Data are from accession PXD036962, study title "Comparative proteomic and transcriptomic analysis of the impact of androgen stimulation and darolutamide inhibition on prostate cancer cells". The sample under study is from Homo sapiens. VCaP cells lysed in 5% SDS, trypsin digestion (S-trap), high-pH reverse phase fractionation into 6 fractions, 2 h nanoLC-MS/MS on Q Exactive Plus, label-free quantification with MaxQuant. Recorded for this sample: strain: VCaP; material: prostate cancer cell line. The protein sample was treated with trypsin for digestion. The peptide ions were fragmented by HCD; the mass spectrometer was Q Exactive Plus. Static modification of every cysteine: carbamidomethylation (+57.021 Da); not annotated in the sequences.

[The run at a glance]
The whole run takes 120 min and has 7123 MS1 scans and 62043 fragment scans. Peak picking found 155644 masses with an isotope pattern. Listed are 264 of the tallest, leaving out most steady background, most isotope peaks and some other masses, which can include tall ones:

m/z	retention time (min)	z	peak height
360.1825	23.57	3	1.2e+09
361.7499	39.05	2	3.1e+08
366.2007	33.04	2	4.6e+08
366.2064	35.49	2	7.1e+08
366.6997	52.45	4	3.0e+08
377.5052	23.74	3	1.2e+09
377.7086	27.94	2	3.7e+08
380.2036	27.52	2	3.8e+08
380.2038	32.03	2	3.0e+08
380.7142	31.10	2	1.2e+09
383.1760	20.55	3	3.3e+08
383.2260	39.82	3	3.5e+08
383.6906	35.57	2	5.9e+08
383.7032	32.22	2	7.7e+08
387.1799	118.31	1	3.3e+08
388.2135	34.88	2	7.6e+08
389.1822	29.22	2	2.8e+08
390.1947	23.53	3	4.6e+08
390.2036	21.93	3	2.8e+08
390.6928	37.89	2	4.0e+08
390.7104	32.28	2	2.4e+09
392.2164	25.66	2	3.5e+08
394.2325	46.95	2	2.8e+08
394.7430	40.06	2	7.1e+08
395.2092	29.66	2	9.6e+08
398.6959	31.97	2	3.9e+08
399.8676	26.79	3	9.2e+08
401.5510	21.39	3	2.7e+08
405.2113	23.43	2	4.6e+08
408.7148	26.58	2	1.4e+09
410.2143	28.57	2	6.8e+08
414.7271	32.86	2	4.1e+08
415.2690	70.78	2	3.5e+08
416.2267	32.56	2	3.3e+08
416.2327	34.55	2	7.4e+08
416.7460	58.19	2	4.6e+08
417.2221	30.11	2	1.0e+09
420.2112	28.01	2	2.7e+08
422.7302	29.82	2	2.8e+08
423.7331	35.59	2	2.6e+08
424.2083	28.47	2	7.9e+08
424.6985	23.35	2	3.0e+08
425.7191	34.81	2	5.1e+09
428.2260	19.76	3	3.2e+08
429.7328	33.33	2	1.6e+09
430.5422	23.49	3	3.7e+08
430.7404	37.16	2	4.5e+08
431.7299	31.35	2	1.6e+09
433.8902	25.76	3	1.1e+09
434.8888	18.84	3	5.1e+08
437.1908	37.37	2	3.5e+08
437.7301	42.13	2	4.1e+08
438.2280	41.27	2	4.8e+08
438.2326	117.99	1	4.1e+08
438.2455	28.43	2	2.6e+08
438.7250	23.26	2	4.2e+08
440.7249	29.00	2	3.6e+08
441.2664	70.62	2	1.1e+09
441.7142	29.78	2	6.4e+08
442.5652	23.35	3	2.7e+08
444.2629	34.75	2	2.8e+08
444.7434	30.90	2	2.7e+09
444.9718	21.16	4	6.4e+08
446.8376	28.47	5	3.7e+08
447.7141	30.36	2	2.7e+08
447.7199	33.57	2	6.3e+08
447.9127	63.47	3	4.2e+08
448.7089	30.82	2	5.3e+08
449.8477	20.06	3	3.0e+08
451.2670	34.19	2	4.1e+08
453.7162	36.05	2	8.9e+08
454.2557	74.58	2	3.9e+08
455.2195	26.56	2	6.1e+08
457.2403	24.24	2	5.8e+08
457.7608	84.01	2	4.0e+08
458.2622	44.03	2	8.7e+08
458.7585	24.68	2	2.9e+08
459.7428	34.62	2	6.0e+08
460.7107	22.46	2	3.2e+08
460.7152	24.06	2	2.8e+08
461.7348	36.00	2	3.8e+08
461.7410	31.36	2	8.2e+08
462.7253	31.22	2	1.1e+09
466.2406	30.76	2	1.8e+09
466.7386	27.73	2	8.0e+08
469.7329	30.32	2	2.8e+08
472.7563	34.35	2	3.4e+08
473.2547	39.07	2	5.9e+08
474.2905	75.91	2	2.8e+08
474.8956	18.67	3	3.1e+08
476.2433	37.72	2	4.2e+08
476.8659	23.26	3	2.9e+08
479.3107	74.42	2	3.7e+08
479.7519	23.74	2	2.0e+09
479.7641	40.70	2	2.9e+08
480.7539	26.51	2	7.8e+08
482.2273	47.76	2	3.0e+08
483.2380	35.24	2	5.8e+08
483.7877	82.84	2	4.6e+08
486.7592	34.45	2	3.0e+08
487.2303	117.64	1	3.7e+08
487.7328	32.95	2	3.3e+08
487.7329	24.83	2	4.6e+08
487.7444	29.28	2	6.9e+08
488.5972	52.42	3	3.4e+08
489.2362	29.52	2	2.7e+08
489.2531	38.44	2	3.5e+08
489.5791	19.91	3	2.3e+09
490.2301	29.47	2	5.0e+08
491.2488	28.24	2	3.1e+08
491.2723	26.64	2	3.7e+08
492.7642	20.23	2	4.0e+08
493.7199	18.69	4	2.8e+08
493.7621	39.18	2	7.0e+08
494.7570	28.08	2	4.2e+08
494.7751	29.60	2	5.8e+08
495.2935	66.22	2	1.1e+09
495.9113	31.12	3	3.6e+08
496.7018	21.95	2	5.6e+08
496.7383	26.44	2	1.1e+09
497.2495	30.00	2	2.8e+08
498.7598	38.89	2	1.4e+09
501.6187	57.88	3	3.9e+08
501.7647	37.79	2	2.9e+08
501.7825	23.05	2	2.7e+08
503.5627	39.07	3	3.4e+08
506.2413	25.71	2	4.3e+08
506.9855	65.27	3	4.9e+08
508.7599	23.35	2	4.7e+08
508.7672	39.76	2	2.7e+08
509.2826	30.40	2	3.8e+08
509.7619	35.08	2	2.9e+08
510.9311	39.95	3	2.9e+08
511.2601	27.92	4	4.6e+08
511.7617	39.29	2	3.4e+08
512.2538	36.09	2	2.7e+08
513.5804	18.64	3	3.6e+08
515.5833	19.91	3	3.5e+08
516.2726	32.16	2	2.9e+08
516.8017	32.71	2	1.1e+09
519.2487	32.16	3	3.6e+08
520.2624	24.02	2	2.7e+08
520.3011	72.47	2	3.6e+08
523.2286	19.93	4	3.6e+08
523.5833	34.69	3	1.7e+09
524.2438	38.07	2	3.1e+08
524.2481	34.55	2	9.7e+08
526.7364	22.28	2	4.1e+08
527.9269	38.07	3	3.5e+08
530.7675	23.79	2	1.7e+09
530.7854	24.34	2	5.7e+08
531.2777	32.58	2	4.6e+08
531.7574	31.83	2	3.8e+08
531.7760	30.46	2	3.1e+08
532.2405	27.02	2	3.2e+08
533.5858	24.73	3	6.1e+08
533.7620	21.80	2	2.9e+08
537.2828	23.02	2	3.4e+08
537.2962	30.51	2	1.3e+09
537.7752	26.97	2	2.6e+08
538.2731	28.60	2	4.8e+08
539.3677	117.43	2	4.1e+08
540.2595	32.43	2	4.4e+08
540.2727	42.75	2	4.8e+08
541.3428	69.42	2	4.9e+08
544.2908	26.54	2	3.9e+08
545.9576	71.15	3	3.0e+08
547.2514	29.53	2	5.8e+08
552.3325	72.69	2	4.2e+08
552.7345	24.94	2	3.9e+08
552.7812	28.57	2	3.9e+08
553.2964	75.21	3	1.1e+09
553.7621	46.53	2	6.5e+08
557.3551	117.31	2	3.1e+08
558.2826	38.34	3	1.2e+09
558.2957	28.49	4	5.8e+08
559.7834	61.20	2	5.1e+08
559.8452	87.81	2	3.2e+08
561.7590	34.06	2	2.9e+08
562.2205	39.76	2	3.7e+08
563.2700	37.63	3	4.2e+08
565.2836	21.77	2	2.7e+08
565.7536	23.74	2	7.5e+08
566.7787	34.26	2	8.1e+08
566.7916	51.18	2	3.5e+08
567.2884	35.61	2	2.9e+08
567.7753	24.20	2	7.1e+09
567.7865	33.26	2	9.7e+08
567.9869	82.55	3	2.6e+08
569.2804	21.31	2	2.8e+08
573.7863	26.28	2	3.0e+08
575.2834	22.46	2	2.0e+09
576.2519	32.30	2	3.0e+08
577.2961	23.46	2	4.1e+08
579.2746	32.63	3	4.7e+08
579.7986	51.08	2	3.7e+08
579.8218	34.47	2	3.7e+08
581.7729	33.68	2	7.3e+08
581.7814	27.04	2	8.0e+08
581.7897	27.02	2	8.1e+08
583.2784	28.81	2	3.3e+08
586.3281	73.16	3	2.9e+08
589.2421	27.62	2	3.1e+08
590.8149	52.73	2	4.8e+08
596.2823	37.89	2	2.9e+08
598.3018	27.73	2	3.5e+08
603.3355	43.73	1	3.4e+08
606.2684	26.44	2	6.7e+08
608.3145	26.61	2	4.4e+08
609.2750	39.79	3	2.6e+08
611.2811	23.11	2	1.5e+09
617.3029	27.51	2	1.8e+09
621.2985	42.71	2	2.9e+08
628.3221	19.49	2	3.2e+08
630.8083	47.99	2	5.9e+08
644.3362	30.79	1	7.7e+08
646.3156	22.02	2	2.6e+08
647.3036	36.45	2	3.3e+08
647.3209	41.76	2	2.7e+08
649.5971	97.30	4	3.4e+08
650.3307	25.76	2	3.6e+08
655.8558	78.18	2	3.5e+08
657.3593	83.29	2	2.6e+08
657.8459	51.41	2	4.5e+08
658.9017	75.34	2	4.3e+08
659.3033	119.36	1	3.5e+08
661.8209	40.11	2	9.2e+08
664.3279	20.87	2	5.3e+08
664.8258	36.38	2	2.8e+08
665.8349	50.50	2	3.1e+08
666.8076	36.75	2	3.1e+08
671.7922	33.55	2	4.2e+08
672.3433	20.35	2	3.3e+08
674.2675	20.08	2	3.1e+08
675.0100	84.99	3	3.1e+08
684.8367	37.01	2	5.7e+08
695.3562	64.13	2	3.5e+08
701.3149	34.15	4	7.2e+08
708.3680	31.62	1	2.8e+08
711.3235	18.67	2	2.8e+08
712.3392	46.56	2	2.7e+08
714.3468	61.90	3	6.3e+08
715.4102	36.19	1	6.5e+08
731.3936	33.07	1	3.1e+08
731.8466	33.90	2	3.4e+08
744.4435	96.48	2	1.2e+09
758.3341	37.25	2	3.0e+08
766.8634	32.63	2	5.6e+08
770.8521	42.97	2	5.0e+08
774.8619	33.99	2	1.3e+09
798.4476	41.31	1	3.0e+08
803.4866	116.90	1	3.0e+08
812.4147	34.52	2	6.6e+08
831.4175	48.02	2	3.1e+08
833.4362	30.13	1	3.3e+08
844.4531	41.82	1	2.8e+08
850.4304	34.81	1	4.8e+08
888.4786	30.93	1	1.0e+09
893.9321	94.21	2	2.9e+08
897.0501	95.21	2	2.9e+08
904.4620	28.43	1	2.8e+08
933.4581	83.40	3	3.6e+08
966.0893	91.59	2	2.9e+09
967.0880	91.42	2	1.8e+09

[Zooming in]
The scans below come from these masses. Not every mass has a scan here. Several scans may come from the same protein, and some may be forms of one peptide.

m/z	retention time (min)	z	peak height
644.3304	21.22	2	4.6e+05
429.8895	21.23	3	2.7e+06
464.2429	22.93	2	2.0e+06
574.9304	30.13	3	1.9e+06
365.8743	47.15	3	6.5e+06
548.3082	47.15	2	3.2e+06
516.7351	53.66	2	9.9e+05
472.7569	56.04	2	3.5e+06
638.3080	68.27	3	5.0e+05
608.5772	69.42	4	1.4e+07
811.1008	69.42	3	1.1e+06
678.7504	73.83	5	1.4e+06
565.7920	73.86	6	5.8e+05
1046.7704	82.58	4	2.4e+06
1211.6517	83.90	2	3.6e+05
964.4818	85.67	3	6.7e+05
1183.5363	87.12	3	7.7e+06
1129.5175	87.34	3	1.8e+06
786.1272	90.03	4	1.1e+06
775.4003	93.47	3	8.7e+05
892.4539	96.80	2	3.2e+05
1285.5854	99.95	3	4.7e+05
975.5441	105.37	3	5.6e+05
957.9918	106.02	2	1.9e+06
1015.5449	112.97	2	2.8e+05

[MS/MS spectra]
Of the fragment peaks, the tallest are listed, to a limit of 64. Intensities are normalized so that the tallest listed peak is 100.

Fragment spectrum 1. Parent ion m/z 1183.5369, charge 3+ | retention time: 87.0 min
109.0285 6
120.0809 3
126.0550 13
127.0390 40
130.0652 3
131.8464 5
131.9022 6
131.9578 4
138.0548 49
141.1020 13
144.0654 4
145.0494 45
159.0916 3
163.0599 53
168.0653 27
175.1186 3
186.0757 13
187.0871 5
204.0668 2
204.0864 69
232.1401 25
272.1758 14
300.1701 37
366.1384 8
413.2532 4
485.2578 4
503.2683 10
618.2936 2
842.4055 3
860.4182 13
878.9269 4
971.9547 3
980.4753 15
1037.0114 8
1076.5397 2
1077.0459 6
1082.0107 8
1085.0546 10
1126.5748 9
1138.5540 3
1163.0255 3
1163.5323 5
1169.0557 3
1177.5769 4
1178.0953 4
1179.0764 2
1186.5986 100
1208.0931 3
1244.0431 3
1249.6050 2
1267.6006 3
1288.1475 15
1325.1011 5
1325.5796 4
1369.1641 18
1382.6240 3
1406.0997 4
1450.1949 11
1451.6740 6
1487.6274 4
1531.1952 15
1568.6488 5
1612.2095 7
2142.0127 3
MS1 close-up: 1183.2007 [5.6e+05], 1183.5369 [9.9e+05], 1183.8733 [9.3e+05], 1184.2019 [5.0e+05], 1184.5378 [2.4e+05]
Sequences that fit: {"LWLPVN(HexNAc2Hex6)LTWADLEDRDGR as its M+1 isotope": 0.90}
Source protein: Ceramide synthase 2 (CERS2, Q96G23)
Ions assigned:
- 175.1186: y1
- 232.1401: y2
- 503.2683: y4
- 618.2936: y5
- 860.4182: y7
- 878.9269: y15++
- 300.1701: b2
- 413.2532: b3
- 485.2578: y4-H2O
- 842.4055: y7-H2O
- 272.1758: a2
- 138.0548: HexNAc fragment oxonium
- 144.0654: HexNAc fragment oxonium
- 168.0653: HexNAc-2H2O oxonium
- 186.0757: HexNAc-H2O oxonium
- 204.0864: HexNAc oxonium
- 366.1384: HexHexNAc oxonium
- 1085.0546: Y0++
- 1186.5986: Y1++
- 1369.1641: Y3++
- 1450.1949: Y4++
- 159.0916: W immonium

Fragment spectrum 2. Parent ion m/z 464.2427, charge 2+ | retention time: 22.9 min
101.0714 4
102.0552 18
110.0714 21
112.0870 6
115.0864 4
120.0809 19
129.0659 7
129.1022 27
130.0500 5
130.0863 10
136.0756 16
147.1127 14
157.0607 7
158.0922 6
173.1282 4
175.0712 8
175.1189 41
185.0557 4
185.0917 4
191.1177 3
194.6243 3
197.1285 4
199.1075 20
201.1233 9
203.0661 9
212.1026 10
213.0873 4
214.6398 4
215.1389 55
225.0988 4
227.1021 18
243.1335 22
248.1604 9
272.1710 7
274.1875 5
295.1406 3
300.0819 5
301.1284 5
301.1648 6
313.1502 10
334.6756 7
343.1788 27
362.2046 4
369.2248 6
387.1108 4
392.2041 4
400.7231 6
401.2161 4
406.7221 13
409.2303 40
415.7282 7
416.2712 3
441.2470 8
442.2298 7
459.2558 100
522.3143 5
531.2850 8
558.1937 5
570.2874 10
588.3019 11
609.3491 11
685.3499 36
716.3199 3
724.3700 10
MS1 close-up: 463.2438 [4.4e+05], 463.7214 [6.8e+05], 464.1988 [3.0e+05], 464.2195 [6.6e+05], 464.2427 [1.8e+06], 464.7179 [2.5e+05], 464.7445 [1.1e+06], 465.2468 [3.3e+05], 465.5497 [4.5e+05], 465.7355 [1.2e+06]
Sequences that fit: {"LEPEPNTK": 0.99}
Source protein: Syntaxin-18 (STX18, Q9P2W9)
Ions assigned:
- 147.1127: y1
- 248.1604: y2
- 362.2046: y3
- 459.2558: y4
- 588.3019: y5
- 685.3499: y6
- 343.1788: y6++
- 243.1335: b2
- 129.1022: y1-H2O
- 130.0863: y1-NH3
- 441.2470: y4-H2O
- 442.2298: y4-NH3
- 570.2874: y5-H2O
- 215.1389: a2
- 199.1075: int(EP-CO)
- 212.1026: int(PN)
- 227.1021: int(EP)
- 295.1406: int(PNT-H2O)
- 313.1502: int(PNT)
- 102.0552: E immonium
Apparently also in the isolation window: NSDSLPHR (2+), giving y1 175.1189, y3 409.2303, y4 522.3143, y5 609.3491, y6 724.3700

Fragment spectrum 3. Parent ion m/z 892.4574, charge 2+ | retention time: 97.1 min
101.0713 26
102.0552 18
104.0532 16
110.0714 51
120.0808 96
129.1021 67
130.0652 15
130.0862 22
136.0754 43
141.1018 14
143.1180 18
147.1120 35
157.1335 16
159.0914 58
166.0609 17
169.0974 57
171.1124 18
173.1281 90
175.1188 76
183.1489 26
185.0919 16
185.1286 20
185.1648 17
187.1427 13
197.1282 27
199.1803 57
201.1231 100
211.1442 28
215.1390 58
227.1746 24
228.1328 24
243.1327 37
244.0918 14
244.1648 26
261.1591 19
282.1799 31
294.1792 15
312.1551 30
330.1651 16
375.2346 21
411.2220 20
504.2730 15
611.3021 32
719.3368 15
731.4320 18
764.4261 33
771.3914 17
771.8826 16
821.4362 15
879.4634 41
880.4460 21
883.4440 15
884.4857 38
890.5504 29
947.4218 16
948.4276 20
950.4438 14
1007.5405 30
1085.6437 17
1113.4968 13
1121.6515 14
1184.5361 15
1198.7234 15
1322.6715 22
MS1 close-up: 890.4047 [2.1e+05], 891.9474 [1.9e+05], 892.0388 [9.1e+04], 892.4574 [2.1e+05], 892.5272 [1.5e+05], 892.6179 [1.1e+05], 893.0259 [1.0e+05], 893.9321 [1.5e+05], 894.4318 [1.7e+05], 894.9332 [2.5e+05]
Sequences that fit: {"EISMSDLKDFLESIR as its M+1 isotope": 0.99}
Source protein: Exocyst complex component 6 (EXOC6, Q8TAG9)
Ions assigned:
- 175.1188: y1
- 375.2346: y3
- 504.2730: y4
- 764.4261: y6
- 879.4634: y7
- 1007.5405: y8
- 1322.6715: y11
- 243.1327: b2
- 330.1651: b3
- 312.1551: b3-H2O
- 102.0552: a1
- 215.1390: a2
- 883.4440: p-NH3++
- 104.0532: M immonium
- 120.0808: F immonium

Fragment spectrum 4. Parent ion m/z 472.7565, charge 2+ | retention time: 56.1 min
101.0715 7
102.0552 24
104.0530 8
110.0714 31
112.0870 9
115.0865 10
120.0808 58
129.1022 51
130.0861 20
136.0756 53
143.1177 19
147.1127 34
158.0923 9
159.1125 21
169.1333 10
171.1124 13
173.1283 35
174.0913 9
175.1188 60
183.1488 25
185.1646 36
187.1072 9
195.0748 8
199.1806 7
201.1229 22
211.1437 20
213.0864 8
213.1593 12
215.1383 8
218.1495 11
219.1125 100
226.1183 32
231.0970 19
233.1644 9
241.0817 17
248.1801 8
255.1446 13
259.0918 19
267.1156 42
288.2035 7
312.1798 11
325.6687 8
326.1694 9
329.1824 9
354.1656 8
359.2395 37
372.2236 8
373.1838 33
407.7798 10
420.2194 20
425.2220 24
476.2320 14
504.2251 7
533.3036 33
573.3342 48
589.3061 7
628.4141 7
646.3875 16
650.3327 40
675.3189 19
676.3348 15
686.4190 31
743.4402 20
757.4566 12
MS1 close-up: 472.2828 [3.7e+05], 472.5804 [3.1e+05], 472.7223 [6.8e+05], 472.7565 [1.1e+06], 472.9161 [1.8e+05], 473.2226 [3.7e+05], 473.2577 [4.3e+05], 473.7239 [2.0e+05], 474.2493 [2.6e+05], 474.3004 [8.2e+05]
Sequences that fit: {"EELVDALR": 0.99}
Source protein: Mitochondrial mRNA pseudouridine synthase RPUSD3 (RPUSD3, Q6P087)
Ions assigned:
- 175.1188: y1
- 288.2035: y2
- 359.2395: y3
- 573.3342: y5
- 686.4190: y6
- 259.0918: b2
- 158.0923: y1-NH3
- 241.0817: b2-H2O
- 354.1656: b3-H2O
- 102.0552: a1
- 231.0970: a2
- 112.0870: R-NH3 immonium

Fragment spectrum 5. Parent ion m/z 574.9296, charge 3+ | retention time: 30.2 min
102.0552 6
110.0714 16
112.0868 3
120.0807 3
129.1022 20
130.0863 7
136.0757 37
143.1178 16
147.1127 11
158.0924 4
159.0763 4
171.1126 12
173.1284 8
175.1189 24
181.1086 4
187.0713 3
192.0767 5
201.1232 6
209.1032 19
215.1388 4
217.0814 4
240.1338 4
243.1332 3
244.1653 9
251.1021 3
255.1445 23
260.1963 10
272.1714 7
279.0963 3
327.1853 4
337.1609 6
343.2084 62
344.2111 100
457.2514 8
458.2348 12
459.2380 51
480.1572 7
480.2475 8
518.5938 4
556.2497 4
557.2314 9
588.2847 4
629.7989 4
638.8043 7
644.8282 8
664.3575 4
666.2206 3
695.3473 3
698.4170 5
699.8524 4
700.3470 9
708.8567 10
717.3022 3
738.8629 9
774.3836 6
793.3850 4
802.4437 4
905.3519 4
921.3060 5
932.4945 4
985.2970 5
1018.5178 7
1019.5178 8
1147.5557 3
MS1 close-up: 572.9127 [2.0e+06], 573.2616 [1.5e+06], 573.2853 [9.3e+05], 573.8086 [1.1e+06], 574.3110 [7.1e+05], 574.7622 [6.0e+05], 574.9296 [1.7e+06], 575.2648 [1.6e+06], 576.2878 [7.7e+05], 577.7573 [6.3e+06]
Sequences that fit: no confident match

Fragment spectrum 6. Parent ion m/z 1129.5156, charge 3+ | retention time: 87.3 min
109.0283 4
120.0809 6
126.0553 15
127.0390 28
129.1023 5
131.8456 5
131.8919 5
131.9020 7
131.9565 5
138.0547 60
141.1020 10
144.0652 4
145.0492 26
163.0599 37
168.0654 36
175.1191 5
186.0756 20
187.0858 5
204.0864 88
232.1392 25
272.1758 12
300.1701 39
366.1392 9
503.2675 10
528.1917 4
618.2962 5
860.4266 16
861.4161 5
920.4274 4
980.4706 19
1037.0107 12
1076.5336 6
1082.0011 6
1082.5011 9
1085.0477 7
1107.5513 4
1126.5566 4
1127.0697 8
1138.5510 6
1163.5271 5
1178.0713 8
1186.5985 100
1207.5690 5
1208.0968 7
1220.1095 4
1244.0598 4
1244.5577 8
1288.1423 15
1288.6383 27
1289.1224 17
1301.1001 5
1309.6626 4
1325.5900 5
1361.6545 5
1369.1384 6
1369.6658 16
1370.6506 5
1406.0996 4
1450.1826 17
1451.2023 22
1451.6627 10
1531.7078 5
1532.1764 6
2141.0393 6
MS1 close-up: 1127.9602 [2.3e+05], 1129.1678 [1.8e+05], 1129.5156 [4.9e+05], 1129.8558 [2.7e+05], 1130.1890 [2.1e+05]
Sequences that fit: {"LWLPVN(HexNAc2Hex5)LTWADLEDRDGR as its M+1 isotope": 0.90}
Source protein: Ceramide synthase 2 (CERS2, Q96G23)
Ions assigned:
- 175.1191: y1
- 232.1392: y2
- 503.2675: y4
- 618.2962: y5
- 860.4266: y7
- 300.1701: b2
- 272.1758: a2
- 138.0547: HexNAc fragment oxonium
- 144.0652: HexNAc fragment oxonium
- 168.0654: HexNAc-2H2O oxonium
- 186.0756: HexNAc-H2O oxonium
- 204.0864: HexNAc oxonium
- 366.1392: HexHexNAc oxonium
- 528.1917: Hex2HexNAc oxonium
- 1085.0477: Y0++
- 1186.5985: Y1++
- 1288.1423: Y2++
- 1450.1826: Y4++
- 1288.6383: Y2++ 13C

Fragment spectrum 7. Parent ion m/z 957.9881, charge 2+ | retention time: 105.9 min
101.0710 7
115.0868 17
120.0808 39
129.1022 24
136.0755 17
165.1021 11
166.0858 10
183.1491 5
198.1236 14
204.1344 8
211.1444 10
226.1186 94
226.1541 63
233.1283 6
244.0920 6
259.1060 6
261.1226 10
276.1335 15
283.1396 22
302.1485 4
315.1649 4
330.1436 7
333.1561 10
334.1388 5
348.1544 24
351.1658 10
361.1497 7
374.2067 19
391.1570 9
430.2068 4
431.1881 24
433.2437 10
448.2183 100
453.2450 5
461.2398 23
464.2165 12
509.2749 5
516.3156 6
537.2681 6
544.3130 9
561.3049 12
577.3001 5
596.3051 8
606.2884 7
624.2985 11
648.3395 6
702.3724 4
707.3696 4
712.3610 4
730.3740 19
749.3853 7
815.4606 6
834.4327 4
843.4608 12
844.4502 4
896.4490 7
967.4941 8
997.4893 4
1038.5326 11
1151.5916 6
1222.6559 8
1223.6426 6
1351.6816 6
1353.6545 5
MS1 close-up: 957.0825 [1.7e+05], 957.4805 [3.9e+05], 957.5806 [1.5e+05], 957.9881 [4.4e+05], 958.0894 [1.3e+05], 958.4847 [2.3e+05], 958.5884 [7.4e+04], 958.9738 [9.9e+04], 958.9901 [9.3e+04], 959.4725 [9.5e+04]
Sequences that fit: {"KFDEFFRELLENAEK": 0.60, "PDGIVEERRTVVDSEGR as its M+1 isotope": 0.15, "something unlisted": 0.25}
Source protein: Glypican-6 (GPC6, Q9Y625), if the peptide is right
Ions assigned, taking the likeliest candidate:
- 461.2398: y4
- 129.1022: y1-H2O
- 120.0808: F immonium

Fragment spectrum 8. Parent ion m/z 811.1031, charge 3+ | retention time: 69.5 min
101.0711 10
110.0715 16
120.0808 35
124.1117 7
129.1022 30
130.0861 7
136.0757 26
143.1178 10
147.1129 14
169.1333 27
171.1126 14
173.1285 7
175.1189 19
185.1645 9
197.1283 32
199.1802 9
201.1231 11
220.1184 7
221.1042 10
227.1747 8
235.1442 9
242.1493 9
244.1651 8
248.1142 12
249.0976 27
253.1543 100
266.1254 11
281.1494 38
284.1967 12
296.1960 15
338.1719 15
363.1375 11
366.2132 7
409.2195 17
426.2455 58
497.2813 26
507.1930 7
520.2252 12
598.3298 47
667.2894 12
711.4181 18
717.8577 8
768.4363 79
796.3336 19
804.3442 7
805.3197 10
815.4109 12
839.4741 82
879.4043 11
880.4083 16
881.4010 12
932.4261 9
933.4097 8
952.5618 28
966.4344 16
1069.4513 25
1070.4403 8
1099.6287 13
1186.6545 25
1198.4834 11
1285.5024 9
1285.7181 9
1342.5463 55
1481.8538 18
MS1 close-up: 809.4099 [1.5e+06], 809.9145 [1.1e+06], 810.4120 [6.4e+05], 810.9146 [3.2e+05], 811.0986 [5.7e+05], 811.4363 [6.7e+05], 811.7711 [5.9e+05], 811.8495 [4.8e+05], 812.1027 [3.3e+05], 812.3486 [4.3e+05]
Sequences that fit: {"QHNSGPNSKPVVSFIAGLTAPPGR": 0.99}
Source protein: Succinate--CoA ligase [ADP/GDP-forming] subunit alpha, mitochondrial (SUCLG1, P53597)
Ions assigned:
- 175.1189: y1
- 426.2455: y4
- 497.2813: y5
- 598.3298: y6
- 711.4181: y7
- 768.4363: y8
- 839.4741: y9
- 952.5618: y10
- 1099.6287: y11
- 1186.6545: y12
- 1285.7181: y13
- 1481.8538: y15
- 266.1254: b2
- 409.2195: y4-NH3
- 248.1142: b2-H2O
- 249.0976: b2-NH3
- 363.1375: b3-NH3
- 507.1930: b5-NH3
- 804.3442: b8-H2O
- 805.3197: b8-NH3
- 932.4261: b9-H2O
- 933.4097: b9-NH3
- 101.0711: a1
- 143.1178: int(GL-CO)
- 169.1333: int(PV-CO)
- 171.1126: int(GL)
- 197.1283: int(PV)
- 242.1493: int(IAG)
- 296.1960: int(PVV)
- 110.0715: H immonium
- 120.0808: F immonium

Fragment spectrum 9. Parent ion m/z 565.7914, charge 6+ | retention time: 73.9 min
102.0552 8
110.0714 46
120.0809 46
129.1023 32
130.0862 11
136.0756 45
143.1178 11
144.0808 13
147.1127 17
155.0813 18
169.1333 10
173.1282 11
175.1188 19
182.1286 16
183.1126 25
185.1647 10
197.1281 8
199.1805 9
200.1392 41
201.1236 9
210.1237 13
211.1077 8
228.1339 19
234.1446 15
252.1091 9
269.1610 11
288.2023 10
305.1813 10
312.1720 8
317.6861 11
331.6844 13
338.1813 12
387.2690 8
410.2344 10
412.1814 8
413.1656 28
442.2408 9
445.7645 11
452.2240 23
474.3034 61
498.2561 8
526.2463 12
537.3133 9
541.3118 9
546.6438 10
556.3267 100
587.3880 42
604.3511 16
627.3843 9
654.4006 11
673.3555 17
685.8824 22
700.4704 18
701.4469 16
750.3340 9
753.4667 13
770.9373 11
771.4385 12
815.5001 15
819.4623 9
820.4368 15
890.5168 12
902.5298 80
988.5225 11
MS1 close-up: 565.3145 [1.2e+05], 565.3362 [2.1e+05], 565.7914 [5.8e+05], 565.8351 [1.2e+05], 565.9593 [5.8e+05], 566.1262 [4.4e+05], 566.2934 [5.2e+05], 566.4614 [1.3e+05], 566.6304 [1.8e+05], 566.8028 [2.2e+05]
Sequences that fit: {"TVHNIPVTSNKDDDESPGLYGFLHVIVHSAK": 0.99}
Source protein: Active breakpoint cluster region-related protein (ABR, Q12979)
Ions assigned:
- 147.1127: y1
- 305.1813: y3
- 442.2408: y4
- 541.3118: y5
- 753.4667: y7
- 890.5168: y8
- 445.7645: y8++
- 604.3511: y11++
- 685.8824: y12++
- 770.9373: y14++
- 819.4623: y15++
- 546.6438: y15+++
- 201.1236: b2
- 338.1813: b3
- 452.2240: b4
- 331.6844: b6++
- 129.1023: y1-H2O
- 130.0862: y1-NH3
- 200.1392: y2-H2O
- 183.1126: b2-H2O
- 173.1282: a2
- 102.0552: E immonium
- 110.0714: H immonium
- 120.0809: F immonium
- 136.0756: Y immonium
- 771.4385: y14++ 13C
Apparently also in the isolation window: QVSDLISVLR (2+), giving y1 175.1188, b2 228.1339, y2 288.2023, y3 387.2690, y4 474.3034, y5 587.3880, y6 700.4704, y7 815.5001, y8 902.5298

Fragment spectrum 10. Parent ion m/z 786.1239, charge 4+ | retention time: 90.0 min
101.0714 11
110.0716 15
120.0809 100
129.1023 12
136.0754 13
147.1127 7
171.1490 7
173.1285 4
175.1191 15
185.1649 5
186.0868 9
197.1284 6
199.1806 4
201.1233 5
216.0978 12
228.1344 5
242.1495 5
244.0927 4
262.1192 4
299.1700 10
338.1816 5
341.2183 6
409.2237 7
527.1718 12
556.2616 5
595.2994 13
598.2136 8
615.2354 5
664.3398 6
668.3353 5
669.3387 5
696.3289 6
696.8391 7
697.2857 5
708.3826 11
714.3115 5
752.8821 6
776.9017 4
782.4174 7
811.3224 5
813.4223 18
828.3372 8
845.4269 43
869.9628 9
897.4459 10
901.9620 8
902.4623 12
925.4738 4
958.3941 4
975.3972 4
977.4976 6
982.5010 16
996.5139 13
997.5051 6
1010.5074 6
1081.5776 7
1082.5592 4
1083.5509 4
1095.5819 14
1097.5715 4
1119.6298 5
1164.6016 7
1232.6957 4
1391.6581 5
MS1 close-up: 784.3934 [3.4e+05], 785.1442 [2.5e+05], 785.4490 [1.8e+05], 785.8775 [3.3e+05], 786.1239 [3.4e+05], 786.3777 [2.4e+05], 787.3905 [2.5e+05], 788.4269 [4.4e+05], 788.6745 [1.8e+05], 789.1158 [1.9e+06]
Sequences that fit: {"QDGNEAVGGFFSQ(deam)IGQLYM(ox)VHHLWAYR as its M+1 isotope": 0.50, "QDGNEAVGGFFSQIGQLYM(ox)VHHLWAYR as its M+2 isotope": 0.20, "QDGNEAVGGFFSQIGQ(deam)LYM(ox)VHHLWAYR as its M+1 isotope": 0.15}
Source protein: Protein NipSnap homolog 2 (NIPSNAP2, O75323)
Ions assigned, taking the likeliest candidate:
- 175.1191: y1
- 338.1816: y2
- 409.2237: y3
- 595.2994: y4
- 708.3826: y5
- 845.4269: y6
- 982.5010: y7
- 1081.5776: y8
- 1391.6581: y10
- 696.3289: y10++
- 752.8821: y11++
- 901.9620: y14++
- 1083.5509: y17++
- 244.0927: b2
- 615.2354: b6
- 714.3115: b7
- 828.3372: b9
- 975.3972: b10
- 1164.6016: y9-CH4SO
- 664.3398: y10-CH4SO++
- 869.9628: y14-CH4SO++
- 527.1718: b5-NH3
- 598.2136: b6-NH3
- 697.2857: b7-NH3
- 811.3224: b9-NH3
- 958.3941: b10-NH3
- 101.0714: a1
- 216.0978: a2
- 186.0868: int(GQ)
- 228.1344: int(AVG)
- 242.1495: int(QL)
- 262.1192: int(GGF)
- 299.1700: int(IGQ)
- 110.0716: H immonium
- 120.0809: F immonium
- 136.0754: Y immonium
- 902.4623: y14++ 13C

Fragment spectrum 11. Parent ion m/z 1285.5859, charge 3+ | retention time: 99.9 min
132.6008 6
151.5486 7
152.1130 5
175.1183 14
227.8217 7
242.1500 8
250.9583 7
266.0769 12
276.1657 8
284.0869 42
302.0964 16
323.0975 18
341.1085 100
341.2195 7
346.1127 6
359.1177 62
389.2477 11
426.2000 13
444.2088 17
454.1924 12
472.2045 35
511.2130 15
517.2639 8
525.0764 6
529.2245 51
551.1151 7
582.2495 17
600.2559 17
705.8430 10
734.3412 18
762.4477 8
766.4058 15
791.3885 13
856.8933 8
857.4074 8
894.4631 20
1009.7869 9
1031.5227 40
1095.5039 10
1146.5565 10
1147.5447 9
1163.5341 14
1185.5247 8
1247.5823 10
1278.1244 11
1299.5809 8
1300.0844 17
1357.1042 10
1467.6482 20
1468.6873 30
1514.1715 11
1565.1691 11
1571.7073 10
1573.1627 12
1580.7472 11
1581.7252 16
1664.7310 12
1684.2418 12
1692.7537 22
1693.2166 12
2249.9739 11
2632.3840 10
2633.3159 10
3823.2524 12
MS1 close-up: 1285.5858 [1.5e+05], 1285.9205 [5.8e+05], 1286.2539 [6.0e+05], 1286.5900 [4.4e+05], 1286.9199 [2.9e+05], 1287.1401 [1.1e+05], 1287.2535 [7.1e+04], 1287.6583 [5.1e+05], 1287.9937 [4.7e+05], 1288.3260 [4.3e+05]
Sequences that fit: {"(fo)-EGSGIGAIDSNLDWSHNFTNMLGYTDHQFTELTR": 0.90}
Source protein: Citrate synthase, mitochondrial (CS, O75390)
Ions assigned:
- 175.1183: y1
- 276.1657: y2
- 389.2477: y3
- 766.4058: y6
- 894.4631: y7
- 1031.5227: y8
- 1146.5565: y9
- 1247.5823: y10
- 705.8430: y11++
- 734.3412: y12++
- 1580.7472: y13
- 1299.5809: y21++
- 1357.1042: y22++
- 1514.1715: y25++
- 1571.7073: y26++
- 302.0964: b3
- 359.1177: b4
- 472.2045: b5
- 529.2245: b6
- 600.2559: b7
- 284.0869: b3-H2O
- 341.1085: b4-H2O
- 454.1924: b5-H2O
- 511.2130: b6-H2O
- 582.2495: b7-H2O
- 1185.5247: b22-H2O++
- 444.2088: a5
- 242.1500: int(IGA)
- 1300.0844: y21++ 13C

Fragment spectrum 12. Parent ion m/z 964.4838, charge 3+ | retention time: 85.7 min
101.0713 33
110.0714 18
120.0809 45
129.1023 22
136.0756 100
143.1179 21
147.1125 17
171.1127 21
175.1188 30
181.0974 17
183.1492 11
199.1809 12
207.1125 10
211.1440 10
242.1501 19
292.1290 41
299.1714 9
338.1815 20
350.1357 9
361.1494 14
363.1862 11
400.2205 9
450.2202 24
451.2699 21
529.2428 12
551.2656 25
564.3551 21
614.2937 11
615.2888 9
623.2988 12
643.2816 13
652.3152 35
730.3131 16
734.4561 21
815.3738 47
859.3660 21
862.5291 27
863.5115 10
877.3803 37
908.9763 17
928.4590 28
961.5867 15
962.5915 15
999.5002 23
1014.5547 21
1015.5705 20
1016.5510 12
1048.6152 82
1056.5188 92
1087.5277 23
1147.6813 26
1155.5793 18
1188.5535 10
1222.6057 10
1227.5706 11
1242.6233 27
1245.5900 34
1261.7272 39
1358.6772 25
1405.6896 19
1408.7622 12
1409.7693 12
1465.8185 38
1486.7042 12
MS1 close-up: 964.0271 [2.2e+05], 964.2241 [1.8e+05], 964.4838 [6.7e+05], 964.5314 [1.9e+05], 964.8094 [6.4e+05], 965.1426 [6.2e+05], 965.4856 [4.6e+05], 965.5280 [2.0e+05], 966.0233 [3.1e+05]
Sequences that fit: {"SFDVGHSFPITGIQYSVGALYTTSTDK": 0.90}
Source protein: F-box/WD repeat-containing protein 9 (FBXW9, Q5XUX1)
Ions assigned:
- 147.1125: y1
- 363.1862: y3
- 450.2202: y4
- 551.2656: y5
- 652.3152: y6
- 815.3738: y7
- 928.4590: y8
- 999.5002: y9
- 1056.5188: y10
- 1155.5793: y11
- 1242.6233: y12
- 1405.6896: y13
- 350.1357: b3
- 643.2816: b6
- 730.3131: b7
- 877.3803: b8
- 1087.5277: b10
- 1188.5535: b11
- 1245.5900: b12
- 623.2988: b12++
- 1358.6772: b13
- 129.1023: y1-H2O
- 859.3660: b8-H2O
- 1227.5706: b12-H2O
- 614.2937: b12-H2O++
- 207.1125: a2
- 615.2888: a6
- 143.1179: int(GI-CO)
- 171.1127: int(GI)
- 183.1492: int(PI-CO)
- 211.1440: int(PI)
- 242.1501: int(IQ)
- 292.1290: int(QY)
- 299.1714: int(GIQ)
- 400.2205: int(TGIQ)
- 101.0713: Q immonium
- 110.0714: H immonium
- 120.0809: F immonium
- 136.0756: Y immonium

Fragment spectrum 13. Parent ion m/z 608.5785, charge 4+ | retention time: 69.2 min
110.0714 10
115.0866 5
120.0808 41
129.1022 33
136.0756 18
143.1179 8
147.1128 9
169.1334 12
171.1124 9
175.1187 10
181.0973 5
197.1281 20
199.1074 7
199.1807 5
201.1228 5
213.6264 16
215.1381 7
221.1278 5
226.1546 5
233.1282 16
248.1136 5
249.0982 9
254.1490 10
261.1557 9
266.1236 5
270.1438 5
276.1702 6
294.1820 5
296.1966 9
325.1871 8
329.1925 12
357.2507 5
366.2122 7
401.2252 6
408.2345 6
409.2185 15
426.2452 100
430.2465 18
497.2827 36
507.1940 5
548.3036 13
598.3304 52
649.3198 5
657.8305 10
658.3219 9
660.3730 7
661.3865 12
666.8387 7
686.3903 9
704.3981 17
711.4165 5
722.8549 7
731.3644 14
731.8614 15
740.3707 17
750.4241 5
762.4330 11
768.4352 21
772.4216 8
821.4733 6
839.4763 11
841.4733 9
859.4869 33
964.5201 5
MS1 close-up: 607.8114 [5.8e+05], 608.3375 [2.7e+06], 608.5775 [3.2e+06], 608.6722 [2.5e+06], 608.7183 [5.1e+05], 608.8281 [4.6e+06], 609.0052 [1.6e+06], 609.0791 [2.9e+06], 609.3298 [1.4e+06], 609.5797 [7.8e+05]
The same neutral mass as scan 8, in a different charge state and at about the same time. Shared peaks include that scan's b2, y1, y4, y5, y6, y7, y8 and y9.
Sequences that fit: {"QHNSGPNSKPVVSFIAGLTAPPGR": 0.90}
Source protein: Succinate--CoA ligase [ADP/GDP-forming] subunit alpha, mitochondrial (SUCLG1, P53597)
Ions assigned:
- 175.1187: y1
- 329.1925: y3
- 426.2452: y4
- 213.6264: y4++
- 497.2827: y5
- 598.3304: y6
- 711.4165: y7
- 768.4352: y8
- 839.4763: y9
- 266.1236: b2
- 666.8387: b13++
- 740.3707: b14++
- 408.2345: y4-H2O
- 409.2185: y4-NH3
- 750.4241: y8-H2O
- 248.1136: b2-H2O
- 249.0982: b2-NH3
- 507.1940: b5-NH3
- 657.8305: b13-H2O++
- 658.3219: b13-NH3++
- 731.3644: b14-H2O++
- 731.8614: b14-NH3++
- 143.1179: int(GL-CO)
- 169.1334: int(PV-CO)
- 171.1124: int(GL)
- 197.1281: int(PV)
- 215.1381: int(LT)
- 226.1546: int(KP)
- 270.1438: int(TAP)
- 296.1966: int(PVV)
- 110.0714: H immonium
- 120.0808: F immonium

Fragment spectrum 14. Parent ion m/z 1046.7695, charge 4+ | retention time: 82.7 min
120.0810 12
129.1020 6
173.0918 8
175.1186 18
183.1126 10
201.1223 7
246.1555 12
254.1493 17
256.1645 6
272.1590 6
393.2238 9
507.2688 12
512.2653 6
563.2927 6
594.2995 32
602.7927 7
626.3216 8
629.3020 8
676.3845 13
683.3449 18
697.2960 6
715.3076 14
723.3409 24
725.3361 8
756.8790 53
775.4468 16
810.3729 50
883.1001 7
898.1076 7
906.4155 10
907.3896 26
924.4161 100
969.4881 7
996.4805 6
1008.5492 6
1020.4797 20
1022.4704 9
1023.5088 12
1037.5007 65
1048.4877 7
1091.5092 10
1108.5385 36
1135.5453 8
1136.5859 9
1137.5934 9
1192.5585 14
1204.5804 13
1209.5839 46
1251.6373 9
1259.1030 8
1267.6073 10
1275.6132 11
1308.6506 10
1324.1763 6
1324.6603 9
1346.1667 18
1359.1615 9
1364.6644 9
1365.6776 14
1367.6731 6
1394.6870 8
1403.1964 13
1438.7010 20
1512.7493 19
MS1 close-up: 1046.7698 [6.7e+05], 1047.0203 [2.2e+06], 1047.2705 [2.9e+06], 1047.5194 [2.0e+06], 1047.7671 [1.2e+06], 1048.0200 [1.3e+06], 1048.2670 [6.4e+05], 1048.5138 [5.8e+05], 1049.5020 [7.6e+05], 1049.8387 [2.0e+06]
Sequences that fit: {"AALPSHVVTM(ox)LDNFPTNLHPM(ox)SQLSAAVTALNSESNFAR": 0.99}
Source protein: Citrate synthase, mitochondrial (CS, O75390)
Ions assigned:
- 175.1186: y1
- 246.1555: y2
- 393.2238: y3
- 507.2688: y4
- 594.2995: y5
- 723.3409: y6
- 810.3729: y7
- 924.4161: y8
- 1037.5007: y9
- 1108.5385: y10
- 1209.5839: y11
- 1308.6506: y12
- 256.1645: b3
- 676.3845: b7
- 775.4468: b8
- 512.2653: b10++
- 1251.6373: b12
- 626.3216: b12++
- 1365.6776: b13
- 683.3449: b13++
- 1512.7493: b14
- 756.8790: b14++
- 969.4881: b18++
- 1267.6073: b23++
- 883.1001: b24+++
- 1367.6731: b25++
- 1403.1964: b26++
- 1438.7010: b27++
- 906.4155: y8-H2O
- 907.3896: y8-NH3
- 1020.4797: y9-NH3
- 1091.5092: y10-NH3
- 1192.5585: y11-NH3
- 1259.1030: b23-NH3++
- 1359.1615: b25-NH3++
- 1394.6870: b26-NH3++
- 173.0918: int(TA)
- 183.1126: int(VT-H2O)
- 201.1223: int(VT)
- 254.1493: int(LSA-H2O)
- 272.1590: int(LSA)
- 563.2927: int(PTNLH)
- 120.0810: F immonium

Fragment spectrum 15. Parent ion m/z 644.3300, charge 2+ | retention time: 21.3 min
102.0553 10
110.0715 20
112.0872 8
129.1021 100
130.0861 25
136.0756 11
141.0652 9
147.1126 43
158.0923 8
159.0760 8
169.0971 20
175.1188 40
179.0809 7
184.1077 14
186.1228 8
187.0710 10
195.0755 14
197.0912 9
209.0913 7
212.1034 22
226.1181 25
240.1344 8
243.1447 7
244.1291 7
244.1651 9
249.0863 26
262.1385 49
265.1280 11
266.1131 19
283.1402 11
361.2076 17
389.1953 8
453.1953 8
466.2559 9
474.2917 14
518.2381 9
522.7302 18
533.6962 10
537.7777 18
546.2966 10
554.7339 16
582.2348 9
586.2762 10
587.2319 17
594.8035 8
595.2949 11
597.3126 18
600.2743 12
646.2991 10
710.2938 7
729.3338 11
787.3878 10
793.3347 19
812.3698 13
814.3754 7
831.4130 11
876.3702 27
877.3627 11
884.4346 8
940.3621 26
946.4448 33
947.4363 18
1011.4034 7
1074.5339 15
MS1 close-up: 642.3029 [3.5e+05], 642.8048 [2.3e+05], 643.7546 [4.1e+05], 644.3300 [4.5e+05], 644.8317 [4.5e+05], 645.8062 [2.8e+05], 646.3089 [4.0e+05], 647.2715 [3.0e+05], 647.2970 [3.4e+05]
Sequences that fit: {"VNKDNNEIVDK": 0.99}
Source protein: Active breakpoint cluster region-related protein (ABR, Q12979)
Ions assigned:
- 147.1126: y1
- 262.1385: y2
- 361.2076: y3
- 474.2917: y4
- 831.4130: y7
- 946.4448: y8
- 1074.5339: y9
- 537.7777: y9++
- 594.8035: y10++
- 814.3754: b7
- 129.1021: y1-H2O
- 130.0861: y1-NH3
- 244.1291: y2-H2O
- 586.2762: y10-NH3++
- 197.0912: b2-NH3
- 186.1228: a2
- 102.0553: E immonium

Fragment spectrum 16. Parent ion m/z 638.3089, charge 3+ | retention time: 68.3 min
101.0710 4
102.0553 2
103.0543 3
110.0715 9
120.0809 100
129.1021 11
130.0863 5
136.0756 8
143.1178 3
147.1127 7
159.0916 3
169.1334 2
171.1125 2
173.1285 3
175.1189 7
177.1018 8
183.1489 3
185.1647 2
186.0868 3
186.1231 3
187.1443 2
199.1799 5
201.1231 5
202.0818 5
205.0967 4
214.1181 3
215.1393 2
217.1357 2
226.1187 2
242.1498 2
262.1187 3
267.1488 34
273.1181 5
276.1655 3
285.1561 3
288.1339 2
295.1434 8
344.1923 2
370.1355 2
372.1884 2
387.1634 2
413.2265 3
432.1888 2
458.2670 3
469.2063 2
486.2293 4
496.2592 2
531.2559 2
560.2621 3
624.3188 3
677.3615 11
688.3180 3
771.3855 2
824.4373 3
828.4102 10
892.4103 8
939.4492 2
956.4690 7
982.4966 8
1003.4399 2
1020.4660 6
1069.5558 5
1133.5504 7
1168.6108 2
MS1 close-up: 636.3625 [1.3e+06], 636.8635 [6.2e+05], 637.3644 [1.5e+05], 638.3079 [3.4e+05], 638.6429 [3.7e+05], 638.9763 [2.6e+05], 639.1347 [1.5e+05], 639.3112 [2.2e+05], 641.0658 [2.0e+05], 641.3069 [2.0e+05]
Sequences that fit: {"FFNSANVLQGFQM(ox)HTR": 0.99}
Source protein: MAP kinase-activating death domain protein (MADD, Q8WXG6)
Ions assigned:
- 175.1189: y1
- 276.1655: y2
- 413.2265: y3
- 560.2621: y4
- 688.3180: y5
- 892.4103: y7
- 1020.4660: y8
- 1133.5504: y9
- 295.1434: b2
- 496.2592: y4-CH4SO
- 624.3188: y5-CH4SO
- 771.3855: y6-CH4SO
- 828.4102: y7-CH4SO
- 956.4690: y8-CH4SO
- 1003.4399: y8-NH3
- 1069.5558: y9-CH4SO
- 267.1488: a2
- 177.1018: int(GF-CO)
- 186.0868: int(AN)
- 186.1231: int(NV-CO)
- 202.0818: int(NS)
- 205.0967: int(GF)
- 214.1181: int(NV)
- 242.1498: int(LQ)
- 262.1187: int(FN)
- 273.1181: int(NSA)
- 285.1561: int(ANV)
- 372.1884: int(SANV)
- 387.1634: int(NSAN)
- 101.0710: Q immonium
- 110.0715: H immonium
- 120.0809: F immonium

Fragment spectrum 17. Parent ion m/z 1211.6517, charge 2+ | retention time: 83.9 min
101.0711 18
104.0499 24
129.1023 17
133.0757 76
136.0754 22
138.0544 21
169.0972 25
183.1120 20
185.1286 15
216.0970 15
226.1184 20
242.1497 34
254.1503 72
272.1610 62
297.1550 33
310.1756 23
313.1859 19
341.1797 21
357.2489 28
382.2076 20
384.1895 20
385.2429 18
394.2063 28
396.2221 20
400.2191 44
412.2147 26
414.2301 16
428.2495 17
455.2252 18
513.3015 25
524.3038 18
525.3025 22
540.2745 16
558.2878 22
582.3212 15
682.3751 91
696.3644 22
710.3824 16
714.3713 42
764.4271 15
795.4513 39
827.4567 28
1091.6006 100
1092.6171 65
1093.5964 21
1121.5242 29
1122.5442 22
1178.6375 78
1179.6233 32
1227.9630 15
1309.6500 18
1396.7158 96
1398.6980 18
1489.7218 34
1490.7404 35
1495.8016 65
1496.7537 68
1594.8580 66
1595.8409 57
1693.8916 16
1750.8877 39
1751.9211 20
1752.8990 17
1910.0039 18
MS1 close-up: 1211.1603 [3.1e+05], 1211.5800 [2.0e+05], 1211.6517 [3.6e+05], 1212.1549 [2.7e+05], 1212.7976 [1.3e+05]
Sequences that fit: no peptide assigned

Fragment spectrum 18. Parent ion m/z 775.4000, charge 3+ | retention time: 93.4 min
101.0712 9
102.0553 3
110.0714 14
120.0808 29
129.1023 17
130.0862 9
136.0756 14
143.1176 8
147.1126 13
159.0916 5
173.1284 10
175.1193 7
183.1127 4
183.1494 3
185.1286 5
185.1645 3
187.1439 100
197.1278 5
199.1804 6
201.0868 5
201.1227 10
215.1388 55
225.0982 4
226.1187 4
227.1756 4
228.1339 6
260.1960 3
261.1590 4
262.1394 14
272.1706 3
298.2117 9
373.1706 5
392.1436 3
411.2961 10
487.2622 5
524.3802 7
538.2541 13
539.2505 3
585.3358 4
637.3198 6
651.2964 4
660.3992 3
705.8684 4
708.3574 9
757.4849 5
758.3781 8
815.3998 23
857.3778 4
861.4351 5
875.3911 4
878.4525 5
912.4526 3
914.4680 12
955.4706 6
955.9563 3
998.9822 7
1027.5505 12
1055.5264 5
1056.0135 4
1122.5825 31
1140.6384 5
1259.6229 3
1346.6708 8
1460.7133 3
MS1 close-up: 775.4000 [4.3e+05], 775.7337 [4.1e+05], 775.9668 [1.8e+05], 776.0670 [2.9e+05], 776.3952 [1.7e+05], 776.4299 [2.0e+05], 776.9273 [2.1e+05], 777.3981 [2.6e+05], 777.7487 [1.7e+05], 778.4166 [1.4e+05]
Sequences that fit: {"TLISSTDFLSHPFGIAVFEDK": 0.99}
Source protein: Low-density lipoprotein receptor-related protein 8 (LRP8, Q14114)
Ions assigned:
- 147.1126: y1
- 262.1394: y2
- 538.2541: y4
- 637.3198: y5
- 708.3574: y6
- 878.4525: y8
- 1122.5825: y10
- 1346.6708: y12
- 861.4351: y15++
- 955.4706: y17++
- 998.9822: y18++
- 1055.5264: y19++
- 215.1388: b2
- 129.1023: y1-H2O
- 130.0862: y1-NH3
- 373.1706: y3-H2O
- 197.1278: b2-H2O
- 187.1439: a2
- 173.1284: int(IS-CO)
- 183.1127: int(IS-H2O)
- 185.1286: int(IA)
- 199.1804: int(LI-CO)
- 201.1227: int(IS)
- 225.0982: int(SH)
- 227.1756: int(LI)
- 261.1590: int(FL)
- 392.1436: int(FED)
- 585.3358: int(PFGIAV)
- 102.0553: E immonium
- 110.0714: H immonium
- 120.0808: F immonium

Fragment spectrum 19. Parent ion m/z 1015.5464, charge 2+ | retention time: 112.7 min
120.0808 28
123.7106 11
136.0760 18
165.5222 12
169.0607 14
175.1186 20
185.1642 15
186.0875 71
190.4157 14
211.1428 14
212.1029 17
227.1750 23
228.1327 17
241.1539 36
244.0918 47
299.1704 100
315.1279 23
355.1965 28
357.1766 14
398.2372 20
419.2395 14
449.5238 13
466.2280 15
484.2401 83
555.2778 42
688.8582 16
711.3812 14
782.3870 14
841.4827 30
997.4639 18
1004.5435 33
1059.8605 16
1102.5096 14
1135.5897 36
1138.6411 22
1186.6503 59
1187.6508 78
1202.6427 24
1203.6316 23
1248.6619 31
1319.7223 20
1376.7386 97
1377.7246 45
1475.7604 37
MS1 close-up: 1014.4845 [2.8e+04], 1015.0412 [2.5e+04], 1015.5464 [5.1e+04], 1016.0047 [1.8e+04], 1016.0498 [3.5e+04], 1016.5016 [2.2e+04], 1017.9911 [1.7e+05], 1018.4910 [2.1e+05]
Sequences that fit: {"(fo)-VLNEAVGALMYHTITLTR": 0.85, "something unlisted": 0.15}
Source protein: C-terminal-binding protein 1 (CTBP1, Q13363)
Ions assigned:
- 175.1186: y1
- 841.4827: y7
- 1004.5435: y8
- 1135.5897: y9
- 1248.6619: y10
- 1319.7223: y11
- 1376.7386: y12
- 688.8582: y12++
- 241.1539: b2
- 355.1965: b3
- 484.2401: b4
- 555.2778: b5
- 711.3812: b7
- 466.2280: b4-H2O
- 228.1327: int(AVG)
- 299.1704: int(AVGA)
- 315.1279: int(NEA)
- 357.1766: int(LNE)
- 136.0760: Y immonium

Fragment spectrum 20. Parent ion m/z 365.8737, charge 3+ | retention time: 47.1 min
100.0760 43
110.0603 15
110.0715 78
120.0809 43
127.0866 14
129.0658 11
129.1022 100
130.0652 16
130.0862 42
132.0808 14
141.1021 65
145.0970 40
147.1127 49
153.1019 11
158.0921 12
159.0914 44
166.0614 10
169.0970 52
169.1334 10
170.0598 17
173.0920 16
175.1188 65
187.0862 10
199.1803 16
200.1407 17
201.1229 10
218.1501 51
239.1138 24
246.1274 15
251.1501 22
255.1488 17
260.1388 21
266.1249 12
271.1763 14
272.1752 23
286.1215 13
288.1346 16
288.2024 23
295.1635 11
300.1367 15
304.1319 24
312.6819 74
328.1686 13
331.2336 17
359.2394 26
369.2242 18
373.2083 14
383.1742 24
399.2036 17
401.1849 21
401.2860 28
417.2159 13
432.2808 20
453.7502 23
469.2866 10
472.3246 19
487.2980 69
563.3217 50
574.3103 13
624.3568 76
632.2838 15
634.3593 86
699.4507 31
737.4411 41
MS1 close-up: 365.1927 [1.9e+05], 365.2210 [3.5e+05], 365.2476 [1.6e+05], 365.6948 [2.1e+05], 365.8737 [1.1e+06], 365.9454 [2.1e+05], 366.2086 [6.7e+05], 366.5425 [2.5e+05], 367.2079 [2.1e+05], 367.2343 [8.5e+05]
Sequences that fit: {"ATWLHQALR": 0.99}
Source protein: C-terminal-binding protein 1 (CTBP1, Q13363)
Ions assigned:
- 175.1188: y1
- 288.2024: y2
- 359.2394: y3
- 487.2980: y4
- 624.3568: y5
- 312.6819: y5++
- 737.4411: y6
- 369.2242: y6++
- 173.0920: b2
- 158.0921: y1-NH3
- 271.1763: y2-NH3
- 469.2866: y4-H2O
- 453.7502: y7-NH3++
- 145.0970: a2
- 110.0715: H immonium
- 159.0914: W immonium

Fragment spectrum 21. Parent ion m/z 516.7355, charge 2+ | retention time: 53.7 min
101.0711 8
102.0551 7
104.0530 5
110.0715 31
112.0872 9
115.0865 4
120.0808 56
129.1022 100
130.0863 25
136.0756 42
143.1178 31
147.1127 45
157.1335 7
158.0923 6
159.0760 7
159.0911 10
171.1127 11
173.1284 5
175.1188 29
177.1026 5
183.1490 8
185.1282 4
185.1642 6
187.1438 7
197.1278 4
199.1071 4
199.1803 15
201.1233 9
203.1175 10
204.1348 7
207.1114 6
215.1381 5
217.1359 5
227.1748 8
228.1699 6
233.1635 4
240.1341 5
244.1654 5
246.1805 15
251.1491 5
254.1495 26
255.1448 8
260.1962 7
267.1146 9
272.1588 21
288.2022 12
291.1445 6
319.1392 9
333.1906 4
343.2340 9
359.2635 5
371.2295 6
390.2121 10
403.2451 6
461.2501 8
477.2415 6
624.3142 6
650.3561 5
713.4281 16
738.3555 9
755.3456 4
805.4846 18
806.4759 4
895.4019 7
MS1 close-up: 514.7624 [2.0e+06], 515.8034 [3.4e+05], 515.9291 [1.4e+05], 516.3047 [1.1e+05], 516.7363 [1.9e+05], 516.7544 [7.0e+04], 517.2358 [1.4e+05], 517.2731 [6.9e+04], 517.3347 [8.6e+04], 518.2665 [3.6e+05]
Sequences that fit: {"M(ox)FNYAGWK": 0.99}
Source protein: Ceramide synthase 2 (CERS2, Q96G23)
Ions assigned:
- 147.1127: y1
- 333.1906: y2
- 390.2121: y3
- 461.2501: y4
- 624.3142: y5
- 738.3555: y6
- 129.1022: y1-H2O
- 130.0863: y1-NH3
- 267.1146: a2
- 104.0530: M immonium
- 120.0808: F immonium
- 136.0756: Y immonium
- 159.0911: W immonium

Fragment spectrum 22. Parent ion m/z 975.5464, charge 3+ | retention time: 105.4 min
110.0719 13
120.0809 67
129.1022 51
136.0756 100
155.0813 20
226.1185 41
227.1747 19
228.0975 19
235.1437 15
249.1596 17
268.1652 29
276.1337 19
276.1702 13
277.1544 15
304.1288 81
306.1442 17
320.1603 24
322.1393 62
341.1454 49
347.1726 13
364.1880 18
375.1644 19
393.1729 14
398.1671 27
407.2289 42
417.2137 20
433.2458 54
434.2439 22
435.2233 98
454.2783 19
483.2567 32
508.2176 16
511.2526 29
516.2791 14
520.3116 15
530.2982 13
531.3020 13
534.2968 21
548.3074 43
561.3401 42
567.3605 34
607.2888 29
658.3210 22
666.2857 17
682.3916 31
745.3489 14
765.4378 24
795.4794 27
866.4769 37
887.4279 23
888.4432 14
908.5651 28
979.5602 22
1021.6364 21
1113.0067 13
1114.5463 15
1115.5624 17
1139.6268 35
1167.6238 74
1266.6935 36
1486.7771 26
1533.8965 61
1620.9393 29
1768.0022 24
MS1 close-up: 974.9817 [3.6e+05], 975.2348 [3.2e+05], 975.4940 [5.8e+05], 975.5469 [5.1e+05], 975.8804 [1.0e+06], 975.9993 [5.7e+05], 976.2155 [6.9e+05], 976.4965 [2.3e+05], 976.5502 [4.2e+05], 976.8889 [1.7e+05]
Sequences that fit: {"ASYIIVPQDGIFSPTSNLLLLDLGHLK": 0.99}
Source protein: Intermembrane lipid transfer protein VPS13A (VPS13A, Q96RL7)
Ions assigned:
- 454.2783: y4
- 567.3605: y5
- 682.3916: y6
- 795.4794: y7
- 908.5651: y8
- 1021.6364: y9
- 1533.8965: y14
- 1620.9393: y15
- 1768.0022: y16
- 1139.6268: y21++
- 322.1393: b3
- 435.2233: b4
- 548.3074: b5
- 129.1022: y1-H2O
- 304.1288: b3-H2O
- 417.2137: b4-H2O
- 530.2982: b5-H2O
- 407.2289: a4
- 520.3116: a5
- 226.1185: int(PQ)
- 227.1747: int(II)
- 249.1596: int(YI-CO)
- 277.1544: int(YI)
- 341.1454: int(PQD)
- 364.1880: int(SYI)
- 398.1671: int(PQDG)
- 511.2526: int(PQDGI)
- 658.3210: int(PQDGIF)
- 110.0719: H immonium
- 120.0809: F immonium
- 136.0756: Y immonium

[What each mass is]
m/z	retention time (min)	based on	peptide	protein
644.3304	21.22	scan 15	VNKDNNEIVDK	ABR
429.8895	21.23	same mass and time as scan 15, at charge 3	VNKDNNEIVDK	ABR
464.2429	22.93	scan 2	LEPEPNTK	STX18
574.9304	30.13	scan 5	not assigned	-
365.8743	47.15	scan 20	ATWLHQALR	CTBP1
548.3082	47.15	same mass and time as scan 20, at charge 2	ATWLHQALR	CTBP1
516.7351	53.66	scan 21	M(ox)FNYAGWK	CERS2
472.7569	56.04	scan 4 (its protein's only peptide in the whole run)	EELVDALR	RPUSD3 (rests on one peptide)
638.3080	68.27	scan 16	FFNSANVLQGFQM(ox)HTR	MADD
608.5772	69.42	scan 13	QHNSGPNSKPVVSFIAGLTAPPGR	SUCLG1
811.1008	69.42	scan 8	QHNSGPNSKPVVSFIAGLTAPPGR	SUCLG1
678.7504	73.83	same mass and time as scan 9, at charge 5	TVHNIPVTSNKDDDESPGLYGFLHVIVHSAK	ABR
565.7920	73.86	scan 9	TVHNIPVTSNKDDDESPGLYGFLHVIVHSAK	ABR
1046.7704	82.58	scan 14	AALPSHVVTM(ox)LDNFPTNLHPM(ox)SQLSAAVTALNSESNFAR	CS
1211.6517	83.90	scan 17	not assigned	-
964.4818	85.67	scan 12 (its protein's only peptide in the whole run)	SFDVGHSFPITGIQYSVGALYTTSTDK	FBXW9 (rests on one peptide)
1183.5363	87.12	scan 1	LWLPVN(HexNAc2Hex6)LTWADLEDRDGR as its M+1 isotope	CERS2
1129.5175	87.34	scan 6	LWLPVN(HexNAc2Hex5)LTWADLEDRDGR as its M+1 isotope	CERS2
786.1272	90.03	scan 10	QDGNEAVGGFFSQ(deam)IGQLYM(ox)VHHLWAYR as its M+1 isotope (uncertain)	NIPSNAP2
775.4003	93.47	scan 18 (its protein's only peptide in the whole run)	TLISSTDFLSHPFGIAVFEDK	LRP8 (rests on one peptide)
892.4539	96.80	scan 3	EISMSDLKDFLESIR as its M+1 isotope	EXOC6
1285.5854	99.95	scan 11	(fo)-EGSGIGAIDSNLDWSHNFTNMLGYTDHQFTELTR	CS
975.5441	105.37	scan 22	ASYIIVPQDGIFSPTSNLLLLDLGHLK	VPS13A
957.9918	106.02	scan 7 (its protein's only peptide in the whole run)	KFDEFFRELLENAEK (uncertain)	GPC6, if the peptide is right (rests on one peptide)
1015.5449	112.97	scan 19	(fo)-VLNEAVGALMYHTITLTR	CTBP1

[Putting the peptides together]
- Scans 1, 6 and 21: 2 peptides of Ceramide synthase 2 (CERS2, Q96G23). These scans cover residues 14-31 and 251-258 of its 380 residues.
- Scans 9 and 15: 2 peptides of Active breakpoint cluster region-related protein (ABR, Q12979). These scans cover residues 484-514 and 579-589 of its 859 residues.
- Scans 11 and 14: 2 peptides of Citrate synthase, mitochondrial (CS, O75390). These scans cover residues 145-183 and 223-256 of its 466 residues.
- Scans 19 and 20: 2 peptides of C-terminal-binding protein 1 (CTBP1, Q13363). These scans cover residues 66-83 and 143-151 of its 440 residues.